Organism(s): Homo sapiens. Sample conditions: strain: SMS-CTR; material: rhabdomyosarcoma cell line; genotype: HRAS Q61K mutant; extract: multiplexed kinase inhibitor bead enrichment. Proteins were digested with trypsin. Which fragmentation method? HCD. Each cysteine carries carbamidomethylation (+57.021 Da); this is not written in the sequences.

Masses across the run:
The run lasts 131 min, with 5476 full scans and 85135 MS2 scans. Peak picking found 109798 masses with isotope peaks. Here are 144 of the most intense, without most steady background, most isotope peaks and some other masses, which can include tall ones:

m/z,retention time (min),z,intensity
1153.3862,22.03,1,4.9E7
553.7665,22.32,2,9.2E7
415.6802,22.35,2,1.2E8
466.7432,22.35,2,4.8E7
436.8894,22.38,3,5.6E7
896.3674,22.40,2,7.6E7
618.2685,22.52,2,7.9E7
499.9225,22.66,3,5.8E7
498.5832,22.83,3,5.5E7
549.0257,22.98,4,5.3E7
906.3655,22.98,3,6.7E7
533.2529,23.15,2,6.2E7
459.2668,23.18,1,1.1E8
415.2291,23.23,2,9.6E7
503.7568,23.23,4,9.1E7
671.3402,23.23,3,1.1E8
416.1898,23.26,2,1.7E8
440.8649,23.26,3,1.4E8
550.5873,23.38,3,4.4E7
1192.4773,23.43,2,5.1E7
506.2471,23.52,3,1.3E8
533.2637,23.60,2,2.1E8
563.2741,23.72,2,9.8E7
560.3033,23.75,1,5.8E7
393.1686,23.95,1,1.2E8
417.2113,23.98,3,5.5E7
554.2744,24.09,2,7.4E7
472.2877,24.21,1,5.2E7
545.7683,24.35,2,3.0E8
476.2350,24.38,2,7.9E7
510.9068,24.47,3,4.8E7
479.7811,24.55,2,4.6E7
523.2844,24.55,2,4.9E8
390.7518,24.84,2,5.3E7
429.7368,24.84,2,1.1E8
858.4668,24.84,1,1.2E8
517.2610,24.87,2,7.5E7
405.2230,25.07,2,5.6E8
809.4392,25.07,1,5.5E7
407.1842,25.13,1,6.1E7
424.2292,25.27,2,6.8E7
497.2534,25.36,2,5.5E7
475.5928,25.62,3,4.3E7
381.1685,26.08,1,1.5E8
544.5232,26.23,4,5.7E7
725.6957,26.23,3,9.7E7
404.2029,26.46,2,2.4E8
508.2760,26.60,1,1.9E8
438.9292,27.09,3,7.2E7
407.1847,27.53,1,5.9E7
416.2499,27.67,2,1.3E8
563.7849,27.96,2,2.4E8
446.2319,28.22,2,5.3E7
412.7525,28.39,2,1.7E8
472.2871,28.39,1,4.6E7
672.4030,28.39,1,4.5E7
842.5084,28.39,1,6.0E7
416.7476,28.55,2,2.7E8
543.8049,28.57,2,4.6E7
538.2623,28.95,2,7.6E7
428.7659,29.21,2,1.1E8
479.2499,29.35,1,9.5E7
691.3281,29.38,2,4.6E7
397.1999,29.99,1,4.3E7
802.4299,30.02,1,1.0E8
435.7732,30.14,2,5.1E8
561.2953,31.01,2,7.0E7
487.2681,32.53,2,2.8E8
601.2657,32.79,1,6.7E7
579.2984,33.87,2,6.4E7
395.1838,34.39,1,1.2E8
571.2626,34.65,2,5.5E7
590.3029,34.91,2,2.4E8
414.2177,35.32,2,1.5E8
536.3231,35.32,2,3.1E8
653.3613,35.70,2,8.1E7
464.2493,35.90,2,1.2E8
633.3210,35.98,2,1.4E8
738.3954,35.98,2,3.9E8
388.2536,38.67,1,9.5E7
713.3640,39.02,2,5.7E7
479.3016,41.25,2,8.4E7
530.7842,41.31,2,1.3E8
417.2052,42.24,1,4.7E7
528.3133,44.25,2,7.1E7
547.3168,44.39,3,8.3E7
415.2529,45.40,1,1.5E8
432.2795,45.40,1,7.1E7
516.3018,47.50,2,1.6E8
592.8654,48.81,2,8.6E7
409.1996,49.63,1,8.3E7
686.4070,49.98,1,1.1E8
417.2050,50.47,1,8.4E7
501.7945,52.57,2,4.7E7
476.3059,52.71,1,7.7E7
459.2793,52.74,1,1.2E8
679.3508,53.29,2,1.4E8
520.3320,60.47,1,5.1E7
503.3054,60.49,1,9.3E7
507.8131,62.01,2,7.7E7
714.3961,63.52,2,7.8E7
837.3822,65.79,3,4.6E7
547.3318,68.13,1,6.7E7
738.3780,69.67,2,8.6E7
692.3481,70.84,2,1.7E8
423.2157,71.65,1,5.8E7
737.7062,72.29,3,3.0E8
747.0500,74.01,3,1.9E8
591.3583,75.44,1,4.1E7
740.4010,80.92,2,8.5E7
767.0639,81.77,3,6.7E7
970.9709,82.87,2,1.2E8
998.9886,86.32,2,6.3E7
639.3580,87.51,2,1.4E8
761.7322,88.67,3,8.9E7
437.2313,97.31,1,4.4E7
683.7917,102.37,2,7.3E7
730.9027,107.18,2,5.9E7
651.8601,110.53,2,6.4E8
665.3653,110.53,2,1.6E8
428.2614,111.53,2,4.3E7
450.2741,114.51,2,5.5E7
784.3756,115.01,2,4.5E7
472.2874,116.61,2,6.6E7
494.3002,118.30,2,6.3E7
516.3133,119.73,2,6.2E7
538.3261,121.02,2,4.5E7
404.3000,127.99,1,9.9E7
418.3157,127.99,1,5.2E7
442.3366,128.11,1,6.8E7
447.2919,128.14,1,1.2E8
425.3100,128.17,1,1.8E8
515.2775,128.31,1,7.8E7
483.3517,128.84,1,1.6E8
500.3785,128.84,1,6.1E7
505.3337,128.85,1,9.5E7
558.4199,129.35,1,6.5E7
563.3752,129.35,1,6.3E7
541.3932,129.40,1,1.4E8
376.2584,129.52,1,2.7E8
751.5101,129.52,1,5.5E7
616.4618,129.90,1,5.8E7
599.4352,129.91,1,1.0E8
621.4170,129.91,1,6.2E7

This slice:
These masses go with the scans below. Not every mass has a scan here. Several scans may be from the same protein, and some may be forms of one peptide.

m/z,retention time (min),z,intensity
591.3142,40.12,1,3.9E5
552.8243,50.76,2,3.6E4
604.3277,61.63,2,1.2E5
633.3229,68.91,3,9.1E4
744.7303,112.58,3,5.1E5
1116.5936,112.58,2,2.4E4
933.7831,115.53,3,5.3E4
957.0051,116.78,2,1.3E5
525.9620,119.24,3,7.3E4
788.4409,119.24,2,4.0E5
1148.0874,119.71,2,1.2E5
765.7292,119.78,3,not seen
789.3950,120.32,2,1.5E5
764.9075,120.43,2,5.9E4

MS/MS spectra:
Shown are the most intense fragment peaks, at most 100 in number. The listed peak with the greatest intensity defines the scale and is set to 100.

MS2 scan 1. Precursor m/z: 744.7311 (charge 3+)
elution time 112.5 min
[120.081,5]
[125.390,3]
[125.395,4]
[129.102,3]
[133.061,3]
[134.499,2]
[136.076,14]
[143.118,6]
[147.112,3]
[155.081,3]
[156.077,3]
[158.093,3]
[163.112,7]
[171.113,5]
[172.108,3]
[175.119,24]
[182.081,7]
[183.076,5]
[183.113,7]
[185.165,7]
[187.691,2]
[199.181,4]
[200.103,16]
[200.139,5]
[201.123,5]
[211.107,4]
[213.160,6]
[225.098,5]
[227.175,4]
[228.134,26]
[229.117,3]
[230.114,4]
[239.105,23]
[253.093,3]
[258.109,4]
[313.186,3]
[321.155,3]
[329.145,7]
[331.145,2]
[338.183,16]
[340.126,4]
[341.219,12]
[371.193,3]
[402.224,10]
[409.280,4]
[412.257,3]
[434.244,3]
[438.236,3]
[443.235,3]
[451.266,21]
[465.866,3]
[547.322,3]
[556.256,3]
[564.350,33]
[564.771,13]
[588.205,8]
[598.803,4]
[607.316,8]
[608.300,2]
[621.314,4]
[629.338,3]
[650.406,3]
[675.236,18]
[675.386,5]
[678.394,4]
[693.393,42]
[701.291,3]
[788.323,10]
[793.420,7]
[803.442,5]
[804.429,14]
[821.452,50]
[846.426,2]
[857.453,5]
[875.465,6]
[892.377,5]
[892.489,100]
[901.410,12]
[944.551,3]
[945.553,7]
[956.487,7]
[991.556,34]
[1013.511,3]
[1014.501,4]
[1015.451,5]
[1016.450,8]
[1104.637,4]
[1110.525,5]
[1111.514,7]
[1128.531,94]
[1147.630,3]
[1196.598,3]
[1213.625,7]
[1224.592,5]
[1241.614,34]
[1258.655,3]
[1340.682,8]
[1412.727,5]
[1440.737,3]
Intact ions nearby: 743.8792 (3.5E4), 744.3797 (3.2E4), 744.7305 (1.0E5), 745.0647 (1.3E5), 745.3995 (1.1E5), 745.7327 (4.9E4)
Likeliest peptide: INLLSHDYGDIVAQELLYR (prob. 0.90)
From: Mesoderm-specific transcript homolog protein (MEST, Q5EB52)
Peak assignments: 175.119 = y1, 338.183 = y2, 451.266 = y3, 564.350 = y4, 693.393 = y5, 821.452 = y6, 892.489 = y7, 991.556 = y8, 1104.637 = y9, 846.426 = y14^2, 228.134 = b2, 341.219 = b3, 678.394 = b6, 793.420 = b7, 956.487 = b8, 1013.511 = b9, 1128.531 = b10, 564.771 = b10^2, 1241.614 = b11, 621.314 = b11^2, 1340.682 = b12, 158.093 = y1-NH3, 321.155 = y2-NH3, 434.244 = y3-NH3, 547.322 = y4-NH3, 675.386 = y5-H2O, 803.442 = y6-H2O, 804.429 = y6-NH3, 402.224 = y6-H2O^2, 875.465 = y7-NH3, 438.236 = y7-NH3^2, 211.107 = b2-NH3, 1110.525 = b10-H2O, 1111.514 = b10-NH3, 556.256 = b10-NH3^2, 1224.592 = b11-NH3, 200.139 = a2, 1213.625 = a11, 143.118 = int. VA-CO, 171.113 = int. VA, 172.108 = int. AQ-CO, 183.113 = int. LS-H2O, 185.165 = int. IV-CO, 199.181 = int. LL-CO, 200.103 = int. AQ, 201.123 = int. LS, 213.160 = int. IV, 225.098 = int. SH, 227.175 = int. LL, 229.117 = int. DI, 230.114 = int. QE-CO, 253.093 = int. HD, 258.109 = int. QE, 329.145 = int. AQE, 340.126 = int. SHD, 371.193 = int. QEL, 412.257 = int. IVAQ, 136.076 = imm. Y

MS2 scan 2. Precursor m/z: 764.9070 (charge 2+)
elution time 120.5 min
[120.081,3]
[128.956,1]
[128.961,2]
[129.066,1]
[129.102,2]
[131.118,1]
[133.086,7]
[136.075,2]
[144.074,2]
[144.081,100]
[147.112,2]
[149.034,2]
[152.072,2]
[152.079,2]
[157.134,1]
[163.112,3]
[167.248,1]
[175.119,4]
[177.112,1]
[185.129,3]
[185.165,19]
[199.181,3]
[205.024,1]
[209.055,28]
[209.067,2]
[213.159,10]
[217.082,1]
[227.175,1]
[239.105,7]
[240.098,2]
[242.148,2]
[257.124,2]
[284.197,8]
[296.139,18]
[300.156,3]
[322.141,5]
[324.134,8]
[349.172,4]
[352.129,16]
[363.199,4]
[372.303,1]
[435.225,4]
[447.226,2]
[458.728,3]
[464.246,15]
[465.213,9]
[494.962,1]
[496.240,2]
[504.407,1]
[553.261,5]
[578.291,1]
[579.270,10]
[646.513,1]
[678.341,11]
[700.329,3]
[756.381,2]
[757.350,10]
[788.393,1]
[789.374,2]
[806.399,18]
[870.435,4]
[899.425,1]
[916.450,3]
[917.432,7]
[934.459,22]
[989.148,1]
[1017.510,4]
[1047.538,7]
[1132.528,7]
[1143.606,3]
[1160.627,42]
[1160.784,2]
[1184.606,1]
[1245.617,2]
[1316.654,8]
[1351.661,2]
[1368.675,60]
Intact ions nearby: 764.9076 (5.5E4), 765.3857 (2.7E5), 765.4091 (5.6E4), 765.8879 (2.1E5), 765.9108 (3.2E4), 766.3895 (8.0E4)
Likeliest peptide: VIALDFLGFGFSDK (prob. 0.99)
From: Mesoderm-specific transcript homolog protein (MEST, Q5EB52)
Peak assignments: 147.112 = y1, 349.172 = y3, 496.240 = y4, 553.261 = y5, 700.329 = y6, 757.350 = y7, 870.435 = y8, 1017.510 = y9, 1132.528 = y10, 1245.617 = y11, 1316.654 = y12, 213.159 = b2, 284.197 = b3, 129.102 = y1-H2O, 185.165 = a2, 120.081 = imm. F

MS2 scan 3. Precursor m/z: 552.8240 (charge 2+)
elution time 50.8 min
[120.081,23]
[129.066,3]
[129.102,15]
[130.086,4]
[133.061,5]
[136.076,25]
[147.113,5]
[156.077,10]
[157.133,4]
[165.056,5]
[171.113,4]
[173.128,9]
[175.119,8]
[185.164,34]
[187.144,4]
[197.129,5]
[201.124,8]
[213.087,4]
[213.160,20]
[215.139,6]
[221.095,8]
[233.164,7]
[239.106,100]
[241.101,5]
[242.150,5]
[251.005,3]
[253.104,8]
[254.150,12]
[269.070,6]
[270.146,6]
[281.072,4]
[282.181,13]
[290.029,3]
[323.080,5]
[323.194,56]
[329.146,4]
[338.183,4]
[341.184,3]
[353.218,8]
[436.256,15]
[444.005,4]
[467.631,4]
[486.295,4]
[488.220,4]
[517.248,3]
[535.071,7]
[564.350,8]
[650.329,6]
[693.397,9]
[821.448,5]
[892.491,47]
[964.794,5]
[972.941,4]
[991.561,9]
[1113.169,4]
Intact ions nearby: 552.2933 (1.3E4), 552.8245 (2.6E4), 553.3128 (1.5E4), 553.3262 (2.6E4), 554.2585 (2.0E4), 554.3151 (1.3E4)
Compared with scan 1, this peptide measures about 1127.54 Da lighter. Recurring here: scan 1's y1, y2, y4, y5, y6, y7 and y8.
Likeliest peptide: IVAQELLYR (prob. 0.99)
From: Mesoderm-specific transcript homolog protein (MEST, Q5EB52)
Peak assignments: 175.119 = y1, 338.183 = y2, 564.350 = y4, 693.397 = y5, 821.448 = y6, 892.491 = y7, 991.561 = y8, 213.160 = b2, 185.164 = a2, 329.146 = int. AQE, 136.076 = imm. Y

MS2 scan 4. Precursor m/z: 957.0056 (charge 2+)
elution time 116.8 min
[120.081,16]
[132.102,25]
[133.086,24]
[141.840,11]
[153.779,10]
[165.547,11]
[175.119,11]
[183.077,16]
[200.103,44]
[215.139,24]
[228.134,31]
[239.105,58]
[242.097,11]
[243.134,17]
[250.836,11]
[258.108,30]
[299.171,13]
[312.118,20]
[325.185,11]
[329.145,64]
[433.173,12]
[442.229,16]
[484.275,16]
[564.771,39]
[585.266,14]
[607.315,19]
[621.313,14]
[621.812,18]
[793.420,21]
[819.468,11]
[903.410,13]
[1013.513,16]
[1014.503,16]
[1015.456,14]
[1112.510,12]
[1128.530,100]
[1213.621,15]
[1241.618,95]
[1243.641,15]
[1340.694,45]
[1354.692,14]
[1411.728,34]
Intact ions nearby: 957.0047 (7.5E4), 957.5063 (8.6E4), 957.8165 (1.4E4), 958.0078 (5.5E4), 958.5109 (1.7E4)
Relative to scan 1, the neutral mass is about 319.17 Da lighter. Shared peaks include that scan's b2, b7, b9, b10, b10^2, b11, b11^2 and b12.
Likeliest peptide: INLLSHDYGDIVAQELL (prob. 0.99)
From: Mesoderm-specific transcript homolog protein (MEST, Q5EB52)
Peak assignments: 132.102 = y1, 228.134 = b2, 793.420 = b7, 1013.513 = b9, 1128.530 = b10, 564.771 = b10^2, 1241.618 = b11, 621.313 = b11^2, 1340.694 = b12, 1411.728 = b13, 484.275 = y4-H2O, 1213.621 = a11, 200.103 = int. AQ, 215.139 = int. EL-CO, 243.134 = int. EL, 258.108 = int. QE, 299.171 = int. VAQ, 329.145 = int. AQE, 442.229 = int. AQEL, 621.812 = b11^2 iso1

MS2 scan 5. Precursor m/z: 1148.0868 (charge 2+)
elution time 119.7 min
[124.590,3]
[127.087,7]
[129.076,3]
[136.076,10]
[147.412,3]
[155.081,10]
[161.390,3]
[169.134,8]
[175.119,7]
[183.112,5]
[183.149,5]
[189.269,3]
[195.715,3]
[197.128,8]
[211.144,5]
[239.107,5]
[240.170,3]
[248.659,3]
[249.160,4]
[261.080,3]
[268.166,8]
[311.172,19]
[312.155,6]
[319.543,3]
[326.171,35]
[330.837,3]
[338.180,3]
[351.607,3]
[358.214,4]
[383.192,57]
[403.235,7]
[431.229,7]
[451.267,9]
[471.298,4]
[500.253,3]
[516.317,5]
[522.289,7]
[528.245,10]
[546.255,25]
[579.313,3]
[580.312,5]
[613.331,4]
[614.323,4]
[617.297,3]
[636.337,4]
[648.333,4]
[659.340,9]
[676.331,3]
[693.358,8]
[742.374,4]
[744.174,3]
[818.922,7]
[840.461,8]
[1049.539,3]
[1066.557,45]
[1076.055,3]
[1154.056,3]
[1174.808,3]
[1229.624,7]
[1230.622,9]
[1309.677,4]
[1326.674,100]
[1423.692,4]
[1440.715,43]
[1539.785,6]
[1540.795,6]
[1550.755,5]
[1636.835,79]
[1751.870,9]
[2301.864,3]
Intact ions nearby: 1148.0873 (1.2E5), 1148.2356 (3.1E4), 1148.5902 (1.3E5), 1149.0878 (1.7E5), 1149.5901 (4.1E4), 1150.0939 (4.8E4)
Likeliest peptide: IYGPLDPVNPYPEFLELYR (prob. 0.99)
From: Mesoderm-specific transcript homolog protein (MEST, Q5EB52)
Peak assignments: 175.119 = y1, 338.180 = y2, 451.267 = y3, 580.312 = y4, 840.461 = y6, 1440.715 = y11, 1539.785 = y12, 1636.835 = y13, 818.922 = y13^2, 1751.870 = y14, 431.229 = b4, 659.340 = b6, 1066.557 = b10, 1229.624 = b11, 1326.674 = b12, 1423.692 = y11-NH3, 1049.539 = b10-NH3, 249.160 = a2, 403.235 = a4, 127.087 = int. GP-CO, 155.081 = int. GP, 169.134 = int. PV-CO, 183.149 = int. PL-CO, 197.128 = int. PV, 211.144 = int. PL, 268.166 = int. GPL, 311.172 = int. PVN, 312.155 = int. DPV, 326.171 = int. PLD, 383.192 = int. GPLD, 522.289 = int. PLDPV, 636.337 = int. PLDPVN, 136.076 = imm. Y, 1230.622 = b11 iso1, 1540.795 = y12 iso1

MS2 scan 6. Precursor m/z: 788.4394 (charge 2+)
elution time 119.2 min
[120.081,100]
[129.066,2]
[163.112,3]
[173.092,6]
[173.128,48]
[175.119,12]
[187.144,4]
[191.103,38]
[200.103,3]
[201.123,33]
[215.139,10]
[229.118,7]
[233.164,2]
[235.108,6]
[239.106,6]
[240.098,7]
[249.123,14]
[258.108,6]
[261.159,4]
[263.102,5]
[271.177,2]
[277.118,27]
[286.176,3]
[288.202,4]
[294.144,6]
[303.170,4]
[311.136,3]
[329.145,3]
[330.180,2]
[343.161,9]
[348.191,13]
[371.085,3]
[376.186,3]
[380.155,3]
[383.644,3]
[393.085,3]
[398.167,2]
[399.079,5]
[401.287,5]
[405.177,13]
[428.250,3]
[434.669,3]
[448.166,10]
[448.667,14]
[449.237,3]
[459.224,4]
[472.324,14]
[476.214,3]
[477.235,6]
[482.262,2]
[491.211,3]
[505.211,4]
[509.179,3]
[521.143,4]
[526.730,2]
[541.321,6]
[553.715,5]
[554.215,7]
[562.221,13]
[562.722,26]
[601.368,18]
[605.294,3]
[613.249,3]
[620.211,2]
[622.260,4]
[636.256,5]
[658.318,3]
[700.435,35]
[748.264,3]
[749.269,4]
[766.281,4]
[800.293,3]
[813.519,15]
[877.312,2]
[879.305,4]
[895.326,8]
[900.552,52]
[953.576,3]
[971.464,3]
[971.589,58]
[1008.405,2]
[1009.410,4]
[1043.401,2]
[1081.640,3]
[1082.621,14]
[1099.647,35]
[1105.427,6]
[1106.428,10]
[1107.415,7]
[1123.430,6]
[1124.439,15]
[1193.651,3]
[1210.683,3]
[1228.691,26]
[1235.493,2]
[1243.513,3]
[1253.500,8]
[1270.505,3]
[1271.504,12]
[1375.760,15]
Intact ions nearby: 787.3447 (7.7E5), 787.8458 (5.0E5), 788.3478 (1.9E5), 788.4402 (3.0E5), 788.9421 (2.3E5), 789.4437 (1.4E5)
Likeliest peptide: SIFEQASIVEALLR (prob. 0.99)
From: Mesoderm-specific transcript homolog protein (MEST, Q5EB52)
Peak assignments: 175.119 = y1, 288.202 = y2, 401.287 = y3, 472.324 = y4, 601.368 = y5, 700.435 = y6, 813.519 = y7, 900.552 = y8, 971.589 = y9, 1099.647 = y10, 1228.691 = y11, 1375.760 = y12, 201.123 = b2, 348.191 = b3, 477.235 = b4, 605.294 = b5, 271.177 = y2-NH3, 953.576 = y9-H2O, 1081.640 = y10-H2O, 1082.621 = y10-NH3, 541.321 = y10-H2O^2, 1210.683 = y11-H2O, 330.180 = b3-H2O, 459.224 = b4-H2O, 658.318 = b6-H2O, 173.128 = a2, 449.237 = a4, 200.103 = int. QA, 229.118 = int. VE, 233.164 = int. IF-CO, 240.098 = int. EQ-H2O, 249.123 = int. FE-CO, 258.108 = int. EQ, 261.159 = int. IF, 277.118 = int. FE, 311.136 = int. EQA-H2O, 329.145 = int. EQA, 405.177 = int. FEQ, 476.214 = int. FEQA, 120.081 = imm. F

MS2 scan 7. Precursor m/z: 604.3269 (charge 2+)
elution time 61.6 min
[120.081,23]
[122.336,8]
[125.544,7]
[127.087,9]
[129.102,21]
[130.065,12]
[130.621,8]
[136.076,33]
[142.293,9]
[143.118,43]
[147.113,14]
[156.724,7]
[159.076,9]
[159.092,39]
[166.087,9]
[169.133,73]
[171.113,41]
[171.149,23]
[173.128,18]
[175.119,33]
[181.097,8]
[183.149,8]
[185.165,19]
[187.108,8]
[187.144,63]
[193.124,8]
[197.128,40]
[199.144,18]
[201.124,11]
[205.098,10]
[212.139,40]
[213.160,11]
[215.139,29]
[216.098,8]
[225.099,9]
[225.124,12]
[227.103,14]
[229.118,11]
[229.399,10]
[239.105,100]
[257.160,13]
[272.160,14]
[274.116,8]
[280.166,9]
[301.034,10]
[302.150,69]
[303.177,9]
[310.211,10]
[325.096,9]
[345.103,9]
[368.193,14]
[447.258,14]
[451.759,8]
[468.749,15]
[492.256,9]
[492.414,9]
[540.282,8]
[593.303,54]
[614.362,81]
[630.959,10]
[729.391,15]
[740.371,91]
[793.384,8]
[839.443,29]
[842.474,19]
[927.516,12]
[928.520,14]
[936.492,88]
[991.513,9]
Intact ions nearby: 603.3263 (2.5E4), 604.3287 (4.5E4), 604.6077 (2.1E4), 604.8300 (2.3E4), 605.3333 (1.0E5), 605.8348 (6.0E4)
Likeliest peptide: GLTPVFGPYTR (prob. 0.99)
From: Mesoderm-specific transcript homolog protein (MEST, Q5EB52)
Peak assignments: 175.119 = y1, 593.303 = y5, 740.371 = y6, 839.443 = y7, 936.492 = y8, 468.749 = y8^2, 171.113 = b2, 272.160 = b3, 143.118 = a2, 302.150 = int. FGP, 120.081 = imm. F, 136.076 = imm. Y

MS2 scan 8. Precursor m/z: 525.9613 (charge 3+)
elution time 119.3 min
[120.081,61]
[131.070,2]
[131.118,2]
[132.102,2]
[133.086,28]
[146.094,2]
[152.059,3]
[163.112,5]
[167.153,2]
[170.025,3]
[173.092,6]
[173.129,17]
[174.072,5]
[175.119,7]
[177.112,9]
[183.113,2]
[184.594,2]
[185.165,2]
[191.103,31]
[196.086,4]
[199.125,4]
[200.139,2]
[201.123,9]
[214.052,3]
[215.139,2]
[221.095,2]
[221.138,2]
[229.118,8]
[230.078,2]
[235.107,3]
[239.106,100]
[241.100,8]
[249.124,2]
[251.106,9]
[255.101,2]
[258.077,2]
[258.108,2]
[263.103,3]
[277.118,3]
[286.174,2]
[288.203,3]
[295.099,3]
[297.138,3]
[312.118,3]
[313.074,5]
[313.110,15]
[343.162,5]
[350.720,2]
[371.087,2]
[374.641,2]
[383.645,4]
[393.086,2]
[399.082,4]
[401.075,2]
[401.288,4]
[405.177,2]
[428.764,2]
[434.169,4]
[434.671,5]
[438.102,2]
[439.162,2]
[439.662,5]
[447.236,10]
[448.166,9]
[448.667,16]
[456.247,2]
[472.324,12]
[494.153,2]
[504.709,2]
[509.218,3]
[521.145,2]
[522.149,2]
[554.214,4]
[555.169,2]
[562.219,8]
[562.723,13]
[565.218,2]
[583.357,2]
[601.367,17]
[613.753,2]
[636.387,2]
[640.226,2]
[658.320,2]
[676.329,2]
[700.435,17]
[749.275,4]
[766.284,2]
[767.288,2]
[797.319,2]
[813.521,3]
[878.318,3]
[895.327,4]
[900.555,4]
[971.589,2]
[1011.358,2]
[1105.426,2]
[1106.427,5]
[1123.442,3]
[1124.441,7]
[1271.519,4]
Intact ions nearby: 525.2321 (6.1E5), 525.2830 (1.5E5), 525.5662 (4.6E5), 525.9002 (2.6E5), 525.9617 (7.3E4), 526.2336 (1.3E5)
The same neutral mass as scan 6, in a different charge state and at about the same time. The peaks in common include that scan's y2, y3, y4, y5, y6, y7, y8 and y9.
Likeliest peptide: SIFEQASIVEALLR (prob. 0.99)
From: Mesoderm-specific transcript homolog protein (MEST, Q5EB52)
Peak assignments: 175.119 = y1, 288.203 = y2, 401.288 = y3, 472.324 = y4, 601.367 = y5, 700.435 = y6, 350.720 = y6^2, 813.521 = y7, 900.555 = y8, 971.589 = y9, 201.123 = b2, 676.329 = b6, 583.357 = y5-H2O, 183.113 = b2-H2O, 658.320 = b6-H2O, 173.129 = a2, 405.177 = int. FEQ, 120.081 = imm. F

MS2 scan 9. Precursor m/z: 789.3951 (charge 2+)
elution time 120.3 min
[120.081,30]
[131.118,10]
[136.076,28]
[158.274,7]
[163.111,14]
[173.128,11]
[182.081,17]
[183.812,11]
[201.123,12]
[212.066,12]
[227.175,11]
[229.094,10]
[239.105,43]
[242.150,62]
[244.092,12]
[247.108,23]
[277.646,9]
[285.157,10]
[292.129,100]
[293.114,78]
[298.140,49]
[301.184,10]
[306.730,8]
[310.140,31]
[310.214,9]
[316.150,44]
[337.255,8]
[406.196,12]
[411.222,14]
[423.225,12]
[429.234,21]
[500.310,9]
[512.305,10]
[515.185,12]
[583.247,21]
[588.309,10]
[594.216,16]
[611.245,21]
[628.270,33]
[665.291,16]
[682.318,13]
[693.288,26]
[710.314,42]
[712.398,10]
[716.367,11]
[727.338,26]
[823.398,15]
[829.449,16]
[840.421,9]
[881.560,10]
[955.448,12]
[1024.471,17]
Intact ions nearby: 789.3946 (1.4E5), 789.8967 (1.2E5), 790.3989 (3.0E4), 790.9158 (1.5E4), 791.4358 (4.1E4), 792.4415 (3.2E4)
Likeliest peptide: NNDGNLVIDSLLQY (prob. 0.99)
From: Mesoderm-specific transcript homolog protein (MEST, Q5EB52)
Peak assignments: 182.081 = y1, 310.140 = y2, 423.225 = y3, 229.094 = b2, 515.185 = b5, 628.270 = b6, 727.338 = b7, 840.421 = b8, 955.448 = b9, 292.129 = y2-H2O, 293.114 = y2-NH3, 406.196 = y3-NH3, 212.066 = b2-NH3, 611.245 = b6-NH3, 710.314 = b7-NH3, 823.398 = b8-NH3, 1024.471 = b10-H2O, 285.157 = int. GNL, 298.140 = int. IDS-H2O, 316.150 = int. IDS, 429.234 = int. IDSL, 136.076 = imm. Y

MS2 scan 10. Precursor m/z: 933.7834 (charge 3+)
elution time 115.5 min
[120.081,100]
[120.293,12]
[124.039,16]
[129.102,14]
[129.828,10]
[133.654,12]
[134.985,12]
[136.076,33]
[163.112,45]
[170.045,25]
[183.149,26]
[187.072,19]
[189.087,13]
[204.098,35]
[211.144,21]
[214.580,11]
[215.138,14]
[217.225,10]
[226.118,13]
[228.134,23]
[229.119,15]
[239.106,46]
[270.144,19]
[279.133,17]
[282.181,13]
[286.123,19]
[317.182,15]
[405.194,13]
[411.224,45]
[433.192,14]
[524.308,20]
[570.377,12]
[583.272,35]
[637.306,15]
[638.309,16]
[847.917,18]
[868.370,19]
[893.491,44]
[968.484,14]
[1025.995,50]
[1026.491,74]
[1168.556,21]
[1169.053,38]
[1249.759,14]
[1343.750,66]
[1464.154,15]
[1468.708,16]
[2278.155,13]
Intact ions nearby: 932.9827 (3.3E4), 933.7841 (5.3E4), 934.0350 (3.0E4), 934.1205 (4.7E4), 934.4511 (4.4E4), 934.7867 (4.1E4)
Likeliest peptide: STVSILDDHISHYPQLEDPMGFLNA (prob. 0.90)
From: Mesoderm-specific transcript homolog protein (MEST, Q5EB52)
Peak assignments: 204.098 = y2, 317.182 = y3, 189.087 = b2, 968.484 = b9, 1468.708 = b13, 1025.995 = b18^2, 1168.556 = b21^2, 187.072 = y2-NH3, 270.144 = b3-H2O, 286.123 = int. PMG, 433.192 = int. PMGF, 583.272 = int. PQLED, 120.081 = imm. F, 136.076 = imm. Y, 1026.491 = b18^2 iso1, 1169.053 = b21^2 iso1

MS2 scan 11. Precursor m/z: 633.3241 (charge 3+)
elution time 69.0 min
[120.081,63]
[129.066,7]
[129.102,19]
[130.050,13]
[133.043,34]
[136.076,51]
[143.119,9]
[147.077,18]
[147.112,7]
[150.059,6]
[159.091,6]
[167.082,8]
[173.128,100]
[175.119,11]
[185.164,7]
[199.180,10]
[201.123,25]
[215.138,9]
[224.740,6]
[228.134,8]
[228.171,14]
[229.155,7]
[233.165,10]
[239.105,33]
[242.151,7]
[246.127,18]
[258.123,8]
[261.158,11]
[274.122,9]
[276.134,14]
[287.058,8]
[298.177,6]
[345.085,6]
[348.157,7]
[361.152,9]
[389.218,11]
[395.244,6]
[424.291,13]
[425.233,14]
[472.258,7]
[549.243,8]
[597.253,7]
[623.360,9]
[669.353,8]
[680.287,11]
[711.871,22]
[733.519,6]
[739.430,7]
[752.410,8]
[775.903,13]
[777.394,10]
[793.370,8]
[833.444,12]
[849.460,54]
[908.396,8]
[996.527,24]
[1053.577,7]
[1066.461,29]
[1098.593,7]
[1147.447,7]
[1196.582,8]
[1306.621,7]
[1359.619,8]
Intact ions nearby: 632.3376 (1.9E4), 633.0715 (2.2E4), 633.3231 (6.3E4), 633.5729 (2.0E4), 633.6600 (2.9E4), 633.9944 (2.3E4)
Likeliest peptide: SLCLSNGGIFPETHRPL (prob. 0.99)
From: Mesoderm-specific transcript homolog protein (MEST, Q5EB52)
Peak assignments: 229.155 = y2, 623.360 = y5, 752.410 = y6, 849.460 = y7, 425.233 = y7^2, 996.527 = y8, 669.353 = y12^2, 201.123 = b2, 361.152 = b3, 1359.619 = b13-NH3, 173.128 = a2, 228.134 = int. GGI, 120.081 = imm. F, 133.043 = imm. C(cam)

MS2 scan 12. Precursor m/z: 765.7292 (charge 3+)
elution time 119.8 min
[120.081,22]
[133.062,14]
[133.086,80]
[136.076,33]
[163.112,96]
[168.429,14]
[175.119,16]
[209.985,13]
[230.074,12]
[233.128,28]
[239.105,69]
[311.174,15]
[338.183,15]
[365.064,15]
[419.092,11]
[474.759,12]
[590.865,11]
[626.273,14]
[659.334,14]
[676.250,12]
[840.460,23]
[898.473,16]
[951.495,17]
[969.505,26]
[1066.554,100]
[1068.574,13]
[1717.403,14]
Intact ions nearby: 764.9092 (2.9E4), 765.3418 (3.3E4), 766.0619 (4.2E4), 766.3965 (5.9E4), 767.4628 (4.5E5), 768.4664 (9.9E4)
Same neutral mass as scan 5, in a different charge state and at about the same time. The peaks in common include that scan's b6, b10, y1, y2 and y6.
Likeliest peptide: IYGPLDPVNPYPEFLELYR (prob. 0.90)
From: Mesoderm-specific transcript homolog protein (MEST, Q5EB52)
Peak assignments: 175.119 = y1, 338.183 = y2, 840.460 = y6, 659.334 = b6, 969.505 = b9, 1066.554 = b10, 951.495 = b9-H2O, 311.174 = int. PVN, 120.081 = imm. F, 136.076 = imm. Y

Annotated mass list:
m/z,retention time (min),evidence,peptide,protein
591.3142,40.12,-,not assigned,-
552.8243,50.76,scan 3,IVAQELLYR,MEST
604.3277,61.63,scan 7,GLTPVFGPYTR,MEST
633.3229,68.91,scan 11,SLCLSNGGIFPETHRPL,MEST
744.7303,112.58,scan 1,INLLSHDYGDIVAQELLYR,MEST
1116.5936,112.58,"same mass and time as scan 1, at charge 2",INLLSHDYGDIVAQELLYR,MEST
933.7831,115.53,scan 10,STVSILDDHISHYPQLEDPMGFLNA,MEST
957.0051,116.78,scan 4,INLLSHDYGDIVAQELL,MEST
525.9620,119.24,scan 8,SIFEQASIVEALLR,MEST
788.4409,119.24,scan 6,SIFEQASIVEALLR,MEST
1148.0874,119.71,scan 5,IYGPLDPVNPYPEFLELYR,MEST
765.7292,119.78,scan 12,IYGPLDPVNPYPEFLELYR,MEST
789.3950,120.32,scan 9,NNDGNLVIDSLLQY,MEST
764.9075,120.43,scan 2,VIALDFLGFGFSDK,MEST

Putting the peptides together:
- Scans 1, 2, 3, 4, 5, 6, 7, 8, 9, 10, 11 and 12: 10 peptides of Mesoderm-specific transcript homolog protein (MEST, Q5EB52). These scans cover residues 99-112, 119-132, 141-159, 172-188, 216-226, 241-254, 279-297 and 303-327 of its 335 residues.